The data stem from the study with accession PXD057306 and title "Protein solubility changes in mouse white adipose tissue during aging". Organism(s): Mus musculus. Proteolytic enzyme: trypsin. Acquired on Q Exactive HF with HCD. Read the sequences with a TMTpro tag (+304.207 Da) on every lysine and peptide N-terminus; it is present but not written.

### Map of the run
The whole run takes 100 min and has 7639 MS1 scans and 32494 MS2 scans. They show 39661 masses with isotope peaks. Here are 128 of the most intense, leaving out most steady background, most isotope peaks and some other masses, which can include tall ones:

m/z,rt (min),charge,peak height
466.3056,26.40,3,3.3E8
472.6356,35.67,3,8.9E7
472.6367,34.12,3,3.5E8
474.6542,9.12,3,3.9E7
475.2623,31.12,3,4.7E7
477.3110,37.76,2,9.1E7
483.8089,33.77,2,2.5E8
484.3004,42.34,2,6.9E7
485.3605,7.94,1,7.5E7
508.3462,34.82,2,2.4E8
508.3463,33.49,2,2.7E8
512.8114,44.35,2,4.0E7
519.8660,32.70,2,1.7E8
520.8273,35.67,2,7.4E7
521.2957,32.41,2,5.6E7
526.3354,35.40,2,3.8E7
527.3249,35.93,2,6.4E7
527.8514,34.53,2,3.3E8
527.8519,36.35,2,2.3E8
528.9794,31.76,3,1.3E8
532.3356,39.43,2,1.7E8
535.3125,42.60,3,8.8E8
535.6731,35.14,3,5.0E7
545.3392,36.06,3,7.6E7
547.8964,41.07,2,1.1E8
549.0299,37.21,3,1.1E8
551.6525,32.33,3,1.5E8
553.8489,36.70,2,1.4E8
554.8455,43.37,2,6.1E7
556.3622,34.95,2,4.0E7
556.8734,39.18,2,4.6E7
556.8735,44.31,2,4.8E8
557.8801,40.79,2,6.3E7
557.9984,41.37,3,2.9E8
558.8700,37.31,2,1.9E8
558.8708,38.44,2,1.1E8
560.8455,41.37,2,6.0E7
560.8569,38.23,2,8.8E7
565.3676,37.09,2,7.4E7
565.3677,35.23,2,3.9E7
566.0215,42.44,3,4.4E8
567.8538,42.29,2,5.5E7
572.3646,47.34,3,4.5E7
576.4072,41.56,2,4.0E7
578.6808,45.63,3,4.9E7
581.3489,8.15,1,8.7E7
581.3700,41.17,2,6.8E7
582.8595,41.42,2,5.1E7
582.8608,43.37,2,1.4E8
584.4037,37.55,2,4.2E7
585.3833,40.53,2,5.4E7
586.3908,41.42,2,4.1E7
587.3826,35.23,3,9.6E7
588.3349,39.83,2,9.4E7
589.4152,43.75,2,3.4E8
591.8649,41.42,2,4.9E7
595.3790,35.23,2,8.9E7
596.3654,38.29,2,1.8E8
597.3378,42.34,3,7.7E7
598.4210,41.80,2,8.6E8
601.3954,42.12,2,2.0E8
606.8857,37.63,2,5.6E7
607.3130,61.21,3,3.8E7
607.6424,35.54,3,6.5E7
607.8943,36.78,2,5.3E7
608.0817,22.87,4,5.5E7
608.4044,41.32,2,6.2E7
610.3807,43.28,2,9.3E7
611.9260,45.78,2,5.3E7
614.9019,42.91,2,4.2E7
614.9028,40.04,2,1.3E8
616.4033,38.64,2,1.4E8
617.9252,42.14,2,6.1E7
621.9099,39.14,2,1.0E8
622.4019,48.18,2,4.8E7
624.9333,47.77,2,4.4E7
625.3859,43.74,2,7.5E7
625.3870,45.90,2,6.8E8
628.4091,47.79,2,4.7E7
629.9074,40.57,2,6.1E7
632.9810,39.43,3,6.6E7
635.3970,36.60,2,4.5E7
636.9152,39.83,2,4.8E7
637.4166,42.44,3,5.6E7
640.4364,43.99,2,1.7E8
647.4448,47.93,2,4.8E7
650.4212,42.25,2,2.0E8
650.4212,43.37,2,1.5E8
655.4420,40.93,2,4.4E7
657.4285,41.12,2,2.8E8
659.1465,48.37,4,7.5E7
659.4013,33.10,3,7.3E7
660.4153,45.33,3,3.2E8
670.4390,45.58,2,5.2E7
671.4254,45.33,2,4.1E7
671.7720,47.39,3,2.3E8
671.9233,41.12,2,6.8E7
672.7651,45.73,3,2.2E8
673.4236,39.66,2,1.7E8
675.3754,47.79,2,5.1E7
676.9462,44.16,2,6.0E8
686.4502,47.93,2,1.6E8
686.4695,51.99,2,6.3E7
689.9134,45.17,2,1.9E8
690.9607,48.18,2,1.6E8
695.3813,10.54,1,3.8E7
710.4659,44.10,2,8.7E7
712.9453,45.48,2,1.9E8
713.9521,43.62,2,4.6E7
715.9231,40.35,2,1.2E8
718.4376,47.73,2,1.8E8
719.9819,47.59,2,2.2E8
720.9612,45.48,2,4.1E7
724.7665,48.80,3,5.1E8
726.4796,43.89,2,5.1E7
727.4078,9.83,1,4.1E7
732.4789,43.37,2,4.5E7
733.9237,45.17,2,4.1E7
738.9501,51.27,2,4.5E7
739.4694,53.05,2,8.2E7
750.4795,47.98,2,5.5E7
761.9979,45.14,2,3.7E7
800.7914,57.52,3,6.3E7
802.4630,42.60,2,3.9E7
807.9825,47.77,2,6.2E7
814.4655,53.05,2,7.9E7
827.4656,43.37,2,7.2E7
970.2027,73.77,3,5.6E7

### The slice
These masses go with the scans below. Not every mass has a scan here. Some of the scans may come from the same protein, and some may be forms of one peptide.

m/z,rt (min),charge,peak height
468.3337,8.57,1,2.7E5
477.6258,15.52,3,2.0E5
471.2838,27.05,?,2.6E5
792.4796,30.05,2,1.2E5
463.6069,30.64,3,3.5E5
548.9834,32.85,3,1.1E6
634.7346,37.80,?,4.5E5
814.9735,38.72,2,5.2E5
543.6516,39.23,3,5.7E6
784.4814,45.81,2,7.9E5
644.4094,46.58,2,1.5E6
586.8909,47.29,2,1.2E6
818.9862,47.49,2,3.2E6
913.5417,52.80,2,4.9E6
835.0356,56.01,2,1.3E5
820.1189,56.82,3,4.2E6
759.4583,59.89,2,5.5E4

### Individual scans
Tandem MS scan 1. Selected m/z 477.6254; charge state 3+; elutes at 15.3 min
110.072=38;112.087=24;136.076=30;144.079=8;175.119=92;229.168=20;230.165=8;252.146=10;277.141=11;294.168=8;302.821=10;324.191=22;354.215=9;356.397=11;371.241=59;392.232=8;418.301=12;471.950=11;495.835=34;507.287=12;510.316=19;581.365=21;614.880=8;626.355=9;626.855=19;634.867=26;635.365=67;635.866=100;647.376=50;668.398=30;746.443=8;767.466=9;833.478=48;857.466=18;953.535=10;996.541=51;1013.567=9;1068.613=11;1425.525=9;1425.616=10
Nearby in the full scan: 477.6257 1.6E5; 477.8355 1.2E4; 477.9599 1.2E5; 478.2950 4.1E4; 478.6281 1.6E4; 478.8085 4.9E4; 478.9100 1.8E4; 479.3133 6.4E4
Assigned peaks: 175.12 y1 +R; 371.24 y3 +PV; 1013.57 y8; 507.29 y8(2+); 418.30 b1 +L; 581.37 b2 +Y; 668.40 b3 +S; 767.47 b4 +V; 354.22 y3-17; 510.32 y4-17; 647.38 y5-17; 324.19 y5-17(2+); 746.44 y6-17; 833.48 y7-17; 996.54 y8-17; 471.95 precursor-17(3+); 294.17 int HR; 110.07 Imm-H; 112.09 Imm-R-17; 136.08 Imm-Y
Top candidate: LYSVHRPVR (99%)
From: Microfibrillar-associated protein 5 (Mfap5, Q9QZJ6)

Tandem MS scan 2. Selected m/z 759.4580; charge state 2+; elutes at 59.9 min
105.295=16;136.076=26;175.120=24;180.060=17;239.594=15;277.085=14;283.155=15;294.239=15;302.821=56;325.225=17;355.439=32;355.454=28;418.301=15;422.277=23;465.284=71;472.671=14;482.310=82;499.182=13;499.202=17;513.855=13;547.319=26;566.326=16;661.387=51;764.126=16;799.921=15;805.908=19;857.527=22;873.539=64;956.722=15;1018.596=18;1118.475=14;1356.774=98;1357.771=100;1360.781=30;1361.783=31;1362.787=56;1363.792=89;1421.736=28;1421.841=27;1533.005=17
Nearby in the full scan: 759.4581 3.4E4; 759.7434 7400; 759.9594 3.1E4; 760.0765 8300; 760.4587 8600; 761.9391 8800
Assigned peaks: 175.12 y1 +R; 482.31 y4 +PPL; 857.53 y7 +VLY; 418.30 b1 +L; 661.39 b3 +NE; 873.54 b5 +VL; 465.28 y4-17; 1018.60 b6-18; 136.08 Imm-Y
Top candidate: LNEVLYPPLR (98%)
From: 1-phosphatidylinositol 4,5-bisphosphate phosphodiesterase beta-3 (Plcb3, P51432)

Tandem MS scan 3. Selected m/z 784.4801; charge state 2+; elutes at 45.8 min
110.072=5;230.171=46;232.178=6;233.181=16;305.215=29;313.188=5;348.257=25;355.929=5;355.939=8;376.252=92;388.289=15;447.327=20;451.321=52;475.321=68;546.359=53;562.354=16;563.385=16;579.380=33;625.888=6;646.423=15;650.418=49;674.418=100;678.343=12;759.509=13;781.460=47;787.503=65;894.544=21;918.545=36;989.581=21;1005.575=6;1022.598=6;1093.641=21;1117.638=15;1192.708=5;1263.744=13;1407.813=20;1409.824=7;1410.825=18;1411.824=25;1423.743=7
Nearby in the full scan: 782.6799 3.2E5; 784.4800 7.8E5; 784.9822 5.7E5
Assigned peaks: 451.32 y1 +K; 579.38 y2 +Q; 650.42 y3 +A; 781.46 y4 +M; 894.54 y5 +L; 1022.60 y6 +Q; 1093.64 y7 +A; 1192.71 y8 +V; 376.25 b1 +A; 475.32 b2 +V; 546.36 b3 +A; 674.42 b4 +Q; 787.50 b5 +L; 918.55 b6 +M; 989.58 b7 +A; 1117.64 b8 +Q; 562.35 y2-17; 1005.58 y6-17; 348.26 a1; 447.33 a2; 646.42 a4; 759.51 a5; 313.19 int AQL; 305.22 tag ion
Top candidate: AVAQLMAQK (99%)
From: 3-oxoacyl-[acyl-carrier-protein] reductase (Cbr4, Q91VT4)

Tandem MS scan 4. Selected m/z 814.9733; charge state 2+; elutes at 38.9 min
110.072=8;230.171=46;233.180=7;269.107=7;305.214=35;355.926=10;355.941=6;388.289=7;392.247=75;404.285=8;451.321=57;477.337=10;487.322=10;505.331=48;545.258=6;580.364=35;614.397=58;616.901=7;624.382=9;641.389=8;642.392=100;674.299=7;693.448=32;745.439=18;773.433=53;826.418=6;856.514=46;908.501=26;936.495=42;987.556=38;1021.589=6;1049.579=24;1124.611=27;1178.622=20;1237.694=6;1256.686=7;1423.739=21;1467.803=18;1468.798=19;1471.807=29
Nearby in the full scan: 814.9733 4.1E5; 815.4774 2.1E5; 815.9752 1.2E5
Assigned peaks: 451.32 y1 +K; 580.36 y2 +E; 693.45 y3 +L; 856.51 y4 +Y; 987.56 y5 +M; 1124.61 y6 +H; 1237.69 y7 +L; 392.25 b1 +S; 505.33 b2 +L; 642.39 b3 +H; 773.43 b4 +M; 936.50 b5 +Y; 1049.58 b6 +L; 1178.62 b7 +E; 487.32 b2-18; 624.38 b3-18; 477.34 a2; 614.40 a3; 745.44 a4; 908.50 a5; 1021.59 a6; 269.11 int HM; 545.26 int LHMY; 110.07 Imm-H; 305.21 tag ion
Top candidate: SLHMYLEK (99%)
From: Enoyl-CoA delta isomerase 1, mitochondrial (Eci1, P42125)

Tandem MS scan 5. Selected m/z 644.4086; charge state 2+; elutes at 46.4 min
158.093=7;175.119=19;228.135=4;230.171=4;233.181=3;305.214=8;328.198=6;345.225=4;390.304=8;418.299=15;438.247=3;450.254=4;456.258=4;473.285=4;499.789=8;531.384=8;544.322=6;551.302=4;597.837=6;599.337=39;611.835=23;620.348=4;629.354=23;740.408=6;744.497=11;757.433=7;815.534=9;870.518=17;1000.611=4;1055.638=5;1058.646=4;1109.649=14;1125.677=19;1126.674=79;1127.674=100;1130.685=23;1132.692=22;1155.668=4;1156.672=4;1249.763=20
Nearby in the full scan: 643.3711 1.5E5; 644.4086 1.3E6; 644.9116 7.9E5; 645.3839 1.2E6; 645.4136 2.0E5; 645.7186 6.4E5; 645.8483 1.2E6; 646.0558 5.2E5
Assigned peaks: 175.12 y1 +R; 345.23 y3 +GI; 473.29 y4 +Q; 544.32 y5 +A; 757.43 y7 +NV; 870.52 y8 +L; 418.30 b1 +I; 531.38 b2 +L; 744.50 b4 +NV; 815.53 b5 +A; 1000.61 b7 +QG; 158.09 y1-17; 328.20 y3-17; 456.26 y4-17; 740.41 y7-17; 390.30 a1; 305.21 tag ion
Top candidate: ILNVAQGIR (99%)
From: Collagen alpha-1(XVIII) chain (Col18a1, P39061)

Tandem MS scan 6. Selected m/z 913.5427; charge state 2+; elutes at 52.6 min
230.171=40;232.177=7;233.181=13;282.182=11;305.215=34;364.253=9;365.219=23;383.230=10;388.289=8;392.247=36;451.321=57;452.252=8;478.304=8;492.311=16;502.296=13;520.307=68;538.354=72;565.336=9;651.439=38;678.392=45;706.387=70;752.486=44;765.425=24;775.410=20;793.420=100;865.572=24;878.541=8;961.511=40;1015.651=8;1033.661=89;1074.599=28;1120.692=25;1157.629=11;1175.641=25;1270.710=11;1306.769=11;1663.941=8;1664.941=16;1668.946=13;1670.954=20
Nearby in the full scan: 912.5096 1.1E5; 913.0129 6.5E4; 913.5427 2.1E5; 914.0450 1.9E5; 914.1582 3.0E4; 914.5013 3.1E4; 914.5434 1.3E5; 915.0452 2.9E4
Assigned peaks: 451.32 y1 +K; 538.35 y2 +S; 651.44 y3 +I; 752.49 y4 +T; 865.57 y5 +L; 1033.66 y7 +PA; 1120.69 y8 +S; 1306.77 y9 +W; 392.25 b1 +S; 520.31 b2 +Q; 706.39 b3 +W; 793.42 b4 +S; 961.51 b6 +PA; 1074.60 b7 +L; 1175.64 b8 +T; 1015.65 y7-18; 502.30 b2-18; 775.41 b4-18; 1157.63 b8-18; 1270.71 b9-18; 364.25 a1; 492.31 a2; 678.39 a3; 765.43 a4; 282.18 int PAL; 383.23 int PALT; 305.22 tag ion
Top candidate: SQWSPALTISK (99%)
From: Ubiquitin-conjugating enzyme E2 D2 (Ube2d2, P62838) (or a close relative)

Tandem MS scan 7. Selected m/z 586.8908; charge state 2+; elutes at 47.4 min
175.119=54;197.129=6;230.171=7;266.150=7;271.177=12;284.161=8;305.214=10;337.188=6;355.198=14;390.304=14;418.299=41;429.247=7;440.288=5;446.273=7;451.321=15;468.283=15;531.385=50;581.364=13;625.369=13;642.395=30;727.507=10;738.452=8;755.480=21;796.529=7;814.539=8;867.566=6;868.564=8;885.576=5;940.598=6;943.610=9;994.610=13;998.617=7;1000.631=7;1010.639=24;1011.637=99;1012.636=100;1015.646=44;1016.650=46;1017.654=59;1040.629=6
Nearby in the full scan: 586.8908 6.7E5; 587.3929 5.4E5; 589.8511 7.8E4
Assigned peaks: 175.12 y1 +R; 446.27 y4 +SAI; 642.40 y6 +PV; 755.48 y7 +L; 418.30 b1 +I; 531.39 b2 +L; 727.51 b4 +PV; 814.54 b5 +S; 885.58 b6 +A; 271.18 y2-17; 429.25 y4-17; 625.37 y6-17; 738.45 y7-17; 796.53 b5-18; 867.57 b6-18; 390.30 a1; 266.15 int PVS-18; 284.16 int PVS; 355.20 int PVSA; 468.28 int PVSAI; 305.21 tag ion
Top candidate: ILPVSAIR (99%)
From: 1-phosphatidylinositol 4,5-bisphosphate phosphodiesterase beta-3 (Plcb3, P51432)

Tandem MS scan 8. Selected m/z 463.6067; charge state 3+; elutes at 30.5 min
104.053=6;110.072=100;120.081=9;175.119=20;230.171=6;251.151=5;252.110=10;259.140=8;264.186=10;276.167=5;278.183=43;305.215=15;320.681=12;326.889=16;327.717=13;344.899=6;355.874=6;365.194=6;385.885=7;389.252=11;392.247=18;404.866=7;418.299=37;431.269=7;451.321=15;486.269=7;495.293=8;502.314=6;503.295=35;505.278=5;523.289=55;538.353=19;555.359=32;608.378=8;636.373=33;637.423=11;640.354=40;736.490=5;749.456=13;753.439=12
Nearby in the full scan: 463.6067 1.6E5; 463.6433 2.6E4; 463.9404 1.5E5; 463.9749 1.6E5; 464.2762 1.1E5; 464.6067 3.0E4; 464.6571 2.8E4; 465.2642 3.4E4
Assigned peaks: 175.12 y1 +R; 276.17 y2 +T; 389.25 y3 +I; 503.30 y4 +N; 640.35 y5 +H; 320.68 y5(2+); 753.44 y6 +L; 392.25 b1 +S; 523.29 b2 +M; 636.37 b3 +I; 749.46 b4 +L; 259.14 y2-17; 486.27 y4-17; 505.28 b2-18; 495.29 a2; 608.38 a3; 251.15 int LH; 252.11 int HN; 365.19 int LHN; 104.05 Imm-M; 110.07 Imm-H; 305.22 tag ion
Top candidate: SMILHNITR (99%)
From: Armadillo repeat-containing protein 12 (Armc12, Q80X86)

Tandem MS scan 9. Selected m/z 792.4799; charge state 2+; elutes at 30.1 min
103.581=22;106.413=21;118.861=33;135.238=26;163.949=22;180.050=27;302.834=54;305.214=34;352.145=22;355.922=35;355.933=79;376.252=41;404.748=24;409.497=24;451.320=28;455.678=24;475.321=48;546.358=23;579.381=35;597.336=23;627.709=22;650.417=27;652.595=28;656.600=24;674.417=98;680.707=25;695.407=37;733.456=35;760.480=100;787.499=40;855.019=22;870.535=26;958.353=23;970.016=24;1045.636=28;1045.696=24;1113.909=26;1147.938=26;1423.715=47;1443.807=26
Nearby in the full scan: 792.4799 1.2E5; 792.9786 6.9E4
Compared with scan 3, the neutral mass is about 16.00 Da heavier. Shared peaks include scan 3's b1, b2, b3, b4, b5, y1, y2 and y3.
Assigned peaks: 451.32 y1 +K; 579.38 y2 +Q; 650.42 y3 +A; 376.25 b1 +A; 475.32 b2 +V; 546.36 b3 +A; 674.42 b4 +Q; 787.50 b5 +L; 733.46 y4-64; 1045.64 y7-64; 870.54 b6-64; 760.48 precursor-64(2+); 305.21 tag ion
Top candidate: AVAQLM[Oxidation]AQK (99%)
From: 3-oxoacyl-[acyl-carrier-protein] reductase (Cbr4, Q91VT4)

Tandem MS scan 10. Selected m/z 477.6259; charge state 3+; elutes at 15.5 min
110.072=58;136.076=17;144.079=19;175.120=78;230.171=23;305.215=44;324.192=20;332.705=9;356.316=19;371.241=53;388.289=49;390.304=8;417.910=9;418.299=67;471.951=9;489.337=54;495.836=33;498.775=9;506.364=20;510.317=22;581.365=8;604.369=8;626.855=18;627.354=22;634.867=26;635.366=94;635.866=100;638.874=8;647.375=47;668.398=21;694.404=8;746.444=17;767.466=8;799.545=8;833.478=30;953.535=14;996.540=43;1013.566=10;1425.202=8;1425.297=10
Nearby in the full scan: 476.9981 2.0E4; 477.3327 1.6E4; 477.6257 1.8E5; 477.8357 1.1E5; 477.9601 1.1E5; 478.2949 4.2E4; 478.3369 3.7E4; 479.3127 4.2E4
Same precursor as scan 1 and at about the same time. The peaks in common include that scan's b1, b2, b3, b4, y1, y3 and y8.
Assigned peaks: 175.12 y1 +R; 371.24 y3 +PV; 332.71 y5(2+) +HR; 1013.57 y8 +YSV; 418.30 b1 +L; 581.37 b2 +Y; 668.40 b3 +S; 767.47 b4 +V; 510.32 y4-17; 647.38 y5-17; 324.19 y5-17(2+); 746.44 y6-17; 833.48 y7-17; 996.54 y8-17; 498.78 y8-17(2+); 390.30 a1; 471.95 precursor-17(3+); 110.07 Imm-H; 136.08 Imm-Y; 305.22 tag ion
Top candidate: LYSVHRPVR (99%)
From: Microfibrillar-associated protein 5 (Mfap5, Q9QZJ6)

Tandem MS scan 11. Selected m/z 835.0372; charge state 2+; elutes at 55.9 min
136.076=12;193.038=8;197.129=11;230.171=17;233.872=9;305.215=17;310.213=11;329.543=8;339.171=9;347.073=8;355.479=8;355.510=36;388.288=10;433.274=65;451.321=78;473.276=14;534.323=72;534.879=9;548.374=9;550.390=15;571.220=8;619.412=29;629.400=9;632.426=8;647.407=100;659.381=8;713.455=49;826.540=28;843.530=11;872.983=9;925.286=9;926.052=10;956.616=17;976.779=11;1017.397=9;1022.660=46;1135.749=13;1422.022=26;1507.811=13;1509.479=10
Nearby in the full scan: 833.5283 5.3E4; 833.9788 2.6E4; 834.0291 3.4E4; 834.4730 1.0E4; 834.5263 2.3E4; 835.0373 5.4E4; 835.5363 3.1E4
Assigned peaks: 451.32 y1 +K; 550.39 y2 +V; 713.46 y3 +Y; 826.54 y4 +I; 1022.66 y6 +PV; 1135.75 y7 +L; 433.27 b1 +Q; 534.32 b2 +T; 647.41 b3 +L; 843.53 b5 +PV; 956.62 b6 +I; 629.40 b3-18; 619.41 a3; 197.13 int PV; 310.21 int LPV; 473.28 int PVIY; 136.08 Imm-Y; 305.22 tag ion
Top candidate: QTLPVIYVK (99%)
From: Glycogen synthase kinase-3 beta (Gsk3b, Q9WV60)

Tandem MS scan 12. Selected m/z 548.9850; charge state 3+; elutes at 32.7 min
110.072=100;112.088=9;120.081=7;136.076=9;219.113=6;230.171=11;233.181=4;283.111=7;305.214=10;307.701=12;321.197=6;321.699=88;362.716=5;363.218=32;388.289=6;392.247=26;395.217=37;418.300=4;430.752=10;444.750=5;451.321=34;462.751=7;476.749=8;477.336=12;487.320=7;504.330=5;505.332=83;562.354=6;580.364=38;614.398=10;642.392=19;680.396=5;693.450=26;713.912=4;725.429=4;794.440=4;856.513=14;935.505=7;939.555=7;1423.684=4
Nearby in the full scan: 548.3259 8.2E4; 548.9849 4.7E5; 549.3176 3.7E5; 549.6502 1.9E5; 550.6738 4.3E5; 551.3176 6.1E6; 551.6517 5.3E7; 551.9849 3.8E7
Against scan 4, the neutral mass is about 16.00 Da heavier. Recurring here: scan 4's b1, b2, b3, y1, y2, y3 and y4.
Assigned peaks: 451.32 y1 +K; 580.36 y2 +E; 693.45 y3 +L; 856.51 y4 +Y; 392.25 b1 +S; 505.33 b2 +L; 642.39 b3 +H; 321.70 b3(2+); 395.22 b4(2+) +M[Oxidation]; 476.75 b5(2+) +Y; 562.35 y2-18; 939.56 y5-64; 487.32 b2-18; 725.43 b4-64; 477.34 a2; 614.40 a3; 110.07 Imm-H; 136.08 Imm-Y; 305.21 tag ion
Top candidate: SLHM[Oxidation]YLEK (99%)
From: Enoyl-CoA delta isomerase 1, mitochondrial (Eci1, P42125)

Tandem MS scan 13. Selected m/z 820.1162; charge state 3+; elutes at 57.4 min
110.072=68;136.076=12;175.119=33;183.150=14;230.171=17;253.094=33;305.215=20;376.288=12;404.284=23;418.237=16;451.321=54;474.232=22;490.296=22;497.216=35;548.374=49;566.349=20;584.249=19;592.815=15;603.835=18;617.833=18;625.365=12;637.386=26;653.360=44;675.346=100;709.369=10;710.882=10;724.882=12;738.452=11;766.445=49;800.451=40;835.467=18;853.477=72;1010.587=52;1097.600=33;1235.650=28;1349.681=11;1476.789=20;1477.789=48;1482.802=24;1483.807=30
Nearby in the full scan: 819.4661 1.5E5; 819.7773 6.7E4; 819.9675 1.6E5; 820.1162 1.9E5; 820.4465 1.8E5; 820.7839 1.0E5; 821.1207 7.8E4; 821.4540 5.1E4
Assigned peaks: 451.32 y1 +K; 566.35 y2 +D; 637.39 y3 +A; 800.45 y4 +Y; 1010.59 y6 +PI; 490.30 b2 +GQ; 653.36 b3 +Y; 766.45 b4 +I; 853.48 b5 +S; 1097.60 b7 +PF; 617.83 b8(2+) +H; 1349.68 b9 +D; 675.35 b9(2+); 724.88 b10(2+) +V; 603.84 y8-18(2+); 835.47 b5-18; 625.37 a3; 738.45 a4; 253.09 int HD; 497.22 int PFHD; 110.07 Imm-H; 136.08 Imm-Y; 305.22 tag ion
Top candidate: GQYISPFHDVPIYADK (99%)
From: Inorganic pyrophosphatase (Ppa1, Q9D819)

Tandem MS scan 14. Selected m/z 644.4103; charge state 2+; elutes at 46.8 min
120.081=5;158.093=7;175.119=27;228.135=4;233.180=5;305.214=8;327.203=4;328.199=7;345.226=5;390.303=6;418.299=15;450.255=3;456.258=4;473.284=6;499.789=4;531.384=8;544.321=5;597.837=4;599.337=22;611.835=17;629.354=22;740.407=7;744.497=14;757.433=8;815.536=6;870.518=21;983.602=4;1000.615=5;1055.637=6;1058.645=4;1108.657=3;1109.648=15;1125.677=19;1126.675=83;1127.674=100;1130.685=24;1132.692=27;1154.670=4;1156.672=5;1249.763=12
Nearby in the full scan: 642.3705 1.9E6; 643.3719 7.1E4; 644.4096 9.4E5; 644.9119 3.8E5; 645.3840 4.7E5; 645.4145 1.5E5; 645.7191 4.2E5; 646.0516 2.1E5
Same precursor as scan 5 and at about the same time. Shared peaks include that scan's b5, b7, y1, y3, y4, y5, y7 and y8.
Assigned peaks: 175.12 y1 +R; 345.23 y3 +GI; 473.28 y4 +Q; 544.32 y5 +A; 757.43 y7 +NV; 870.52 y8 +L; 418.30 b1 +I; 531.38 b2 +L; 744.50 b4 +NV; 815.54 b5 +A; 1000.62 b7 +QG; 158.09 y1-17; 328.20 y3-17; 456.26 y4-17; 740.41 y7-17; 390.30 a1; 327.20 int LNV; 305.21 tag ion
Top candidate: ILNVAQGIR (99%)
From: Collagen alpha-1(XVIII) chain (Col18a1, P39061)

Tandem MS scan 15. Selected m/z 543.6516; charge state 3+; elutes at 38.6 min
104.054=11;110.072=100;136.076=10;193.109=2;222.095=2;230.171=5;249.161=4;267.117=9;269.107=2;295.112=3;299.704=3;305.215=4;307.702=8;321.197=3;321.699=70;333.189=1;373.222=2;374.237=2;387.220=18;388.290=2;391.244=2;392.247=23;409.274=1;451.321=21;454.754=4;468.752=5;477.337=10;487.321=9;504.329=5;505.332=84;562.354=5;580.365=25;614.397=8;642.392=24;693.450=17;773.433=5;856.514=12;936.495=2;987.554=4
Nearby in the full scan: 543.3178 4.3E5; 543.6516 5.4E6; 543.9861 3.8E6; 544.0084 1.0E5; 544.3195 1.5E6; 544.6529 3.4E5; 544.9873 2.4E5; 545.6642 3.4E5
Same neutral mass as scan 4, at another charge and at about the same time. Shared peaks include that scan's b3, b4, b5, y1, y2, y3, y4 and y5.
Assigned peaks: 451.32 y1 +K; 580.37 y2 +E; 693.45 y3 +L; 856.51 y4 +Y; 987.55 y5 +M; 392.25 b1 +S; 505.33 b2 +L; 642.39 b3 +H; 321.70 b3(2+); 773.43 b4 +M; 387.22 b4(2+); 936.50 b5 +Y; 468.75 b5(2+); 562.35 y2-18; 487.32 b2-18; 477.34 a2; 614.40 a3; 267.12 int MY-28; 269.11 int HM; 295.11 int MY; 104.05 Imm-M; 110.07 Imm-H; 136.08 Imm-Y; 305.22 tag ion
Top candidate: SLHMYLEK (99%)
From: Enoyl-CoA delta isomerase 1, mitochondrial (Eci1, P42125)

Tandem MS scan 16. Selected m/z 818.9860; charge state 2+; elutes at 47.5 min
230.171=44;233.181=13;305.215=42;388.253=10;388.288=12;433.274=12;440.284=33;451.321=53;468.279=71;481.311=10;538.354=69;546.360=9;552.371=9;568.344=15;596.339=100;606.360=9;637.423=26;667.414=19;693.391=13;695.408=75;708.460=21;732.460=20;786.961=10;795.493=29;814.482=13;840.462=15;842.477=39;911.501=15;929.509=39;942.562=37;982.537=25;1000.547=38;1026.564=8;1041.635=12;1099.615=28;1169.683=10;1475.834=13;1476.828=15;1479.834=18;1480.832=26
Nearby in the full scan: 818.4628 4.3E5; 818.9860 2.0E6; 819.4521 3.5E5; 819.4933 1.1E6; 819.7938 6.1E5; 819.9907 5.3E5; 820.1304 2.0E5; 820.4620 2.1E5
Assigned peaks: 451.32 y1 +K; 538.35 y2 +S; 637.42 y3 +V; 708.46 y4 +A; 795.49 y5 +S; 942.56 y6 +F; 1041.64 y7 +V; 1169.68 y8 +Q; 468.28 b1 +Y; 596.34 b2 +Q; 695.41 b3 +V; 842.48 b4 +F; 929.51 b5 +S; 1000.55 b6 +A; 1099.62 b7 +V; 911.50 b5-18; 982.54 b6-18; 440.28 a1; 568.34 a2; 667.41 a3; 814.48 a4; 305.22 tag ion
Top candidate: YQVFSAVSK (99%)
From: N-myc-interactor (Nmi, O35309)

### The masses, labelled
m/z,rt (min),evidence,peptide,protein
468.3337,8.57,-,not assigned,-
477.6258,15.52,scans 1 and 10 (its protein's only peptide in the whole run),LYSVHRPVR,Mfap5 (rests on one peptide)
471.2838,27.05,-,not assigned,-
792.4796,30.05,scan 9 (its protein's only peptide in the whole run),AVAQLM[Oxidation]AQK,Cbr4 (rests on one peptide)
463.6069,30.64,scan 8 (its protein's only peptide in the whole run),SMILHNITR,Armc12 (rests on one peptide)
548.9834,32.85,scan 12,SLHM[Oxidation]YLEK,Eci1
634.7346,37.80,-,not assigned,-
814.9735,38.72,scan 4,SLHMYLEK,Eci1
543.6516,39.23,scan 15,SLHMYLEK,Eci1
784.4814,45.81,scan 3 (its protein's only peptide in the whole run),AVAQLMAQK,Cbr4 (rests on one peptide)
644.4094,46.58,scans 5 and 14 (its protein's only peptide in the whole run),ILNVAQGIR,Col18a1 (rests on one peptide)
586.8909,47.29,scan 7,ILPVSAIR,Plcb3
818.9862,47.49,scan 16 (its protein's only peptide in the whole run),YQVFSAVSK,Nmi (rests on one peptide)
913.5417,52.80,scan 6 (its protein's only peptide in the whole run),SQWSPALTISK,Ube2d2 (or a close relative) (rests on one peptide)
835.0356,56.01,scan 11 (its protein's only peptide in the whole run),QTLPVIYVK,Gsk3b (rests on one peptide)
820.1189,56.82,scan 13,GQYISPFHDVPIYADK,Ppa1
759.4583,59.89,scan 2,LNEVLYPPLR,Plcb3

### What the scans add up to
- Scans 2 and 7: 2 peptides of 1-phosphatidylinositol 4,5-bisphosphate phosphodiesterase beta-3 (Plcb3, P51432). These scans cover residues 259-268 and 811-818 of its 1234 residues.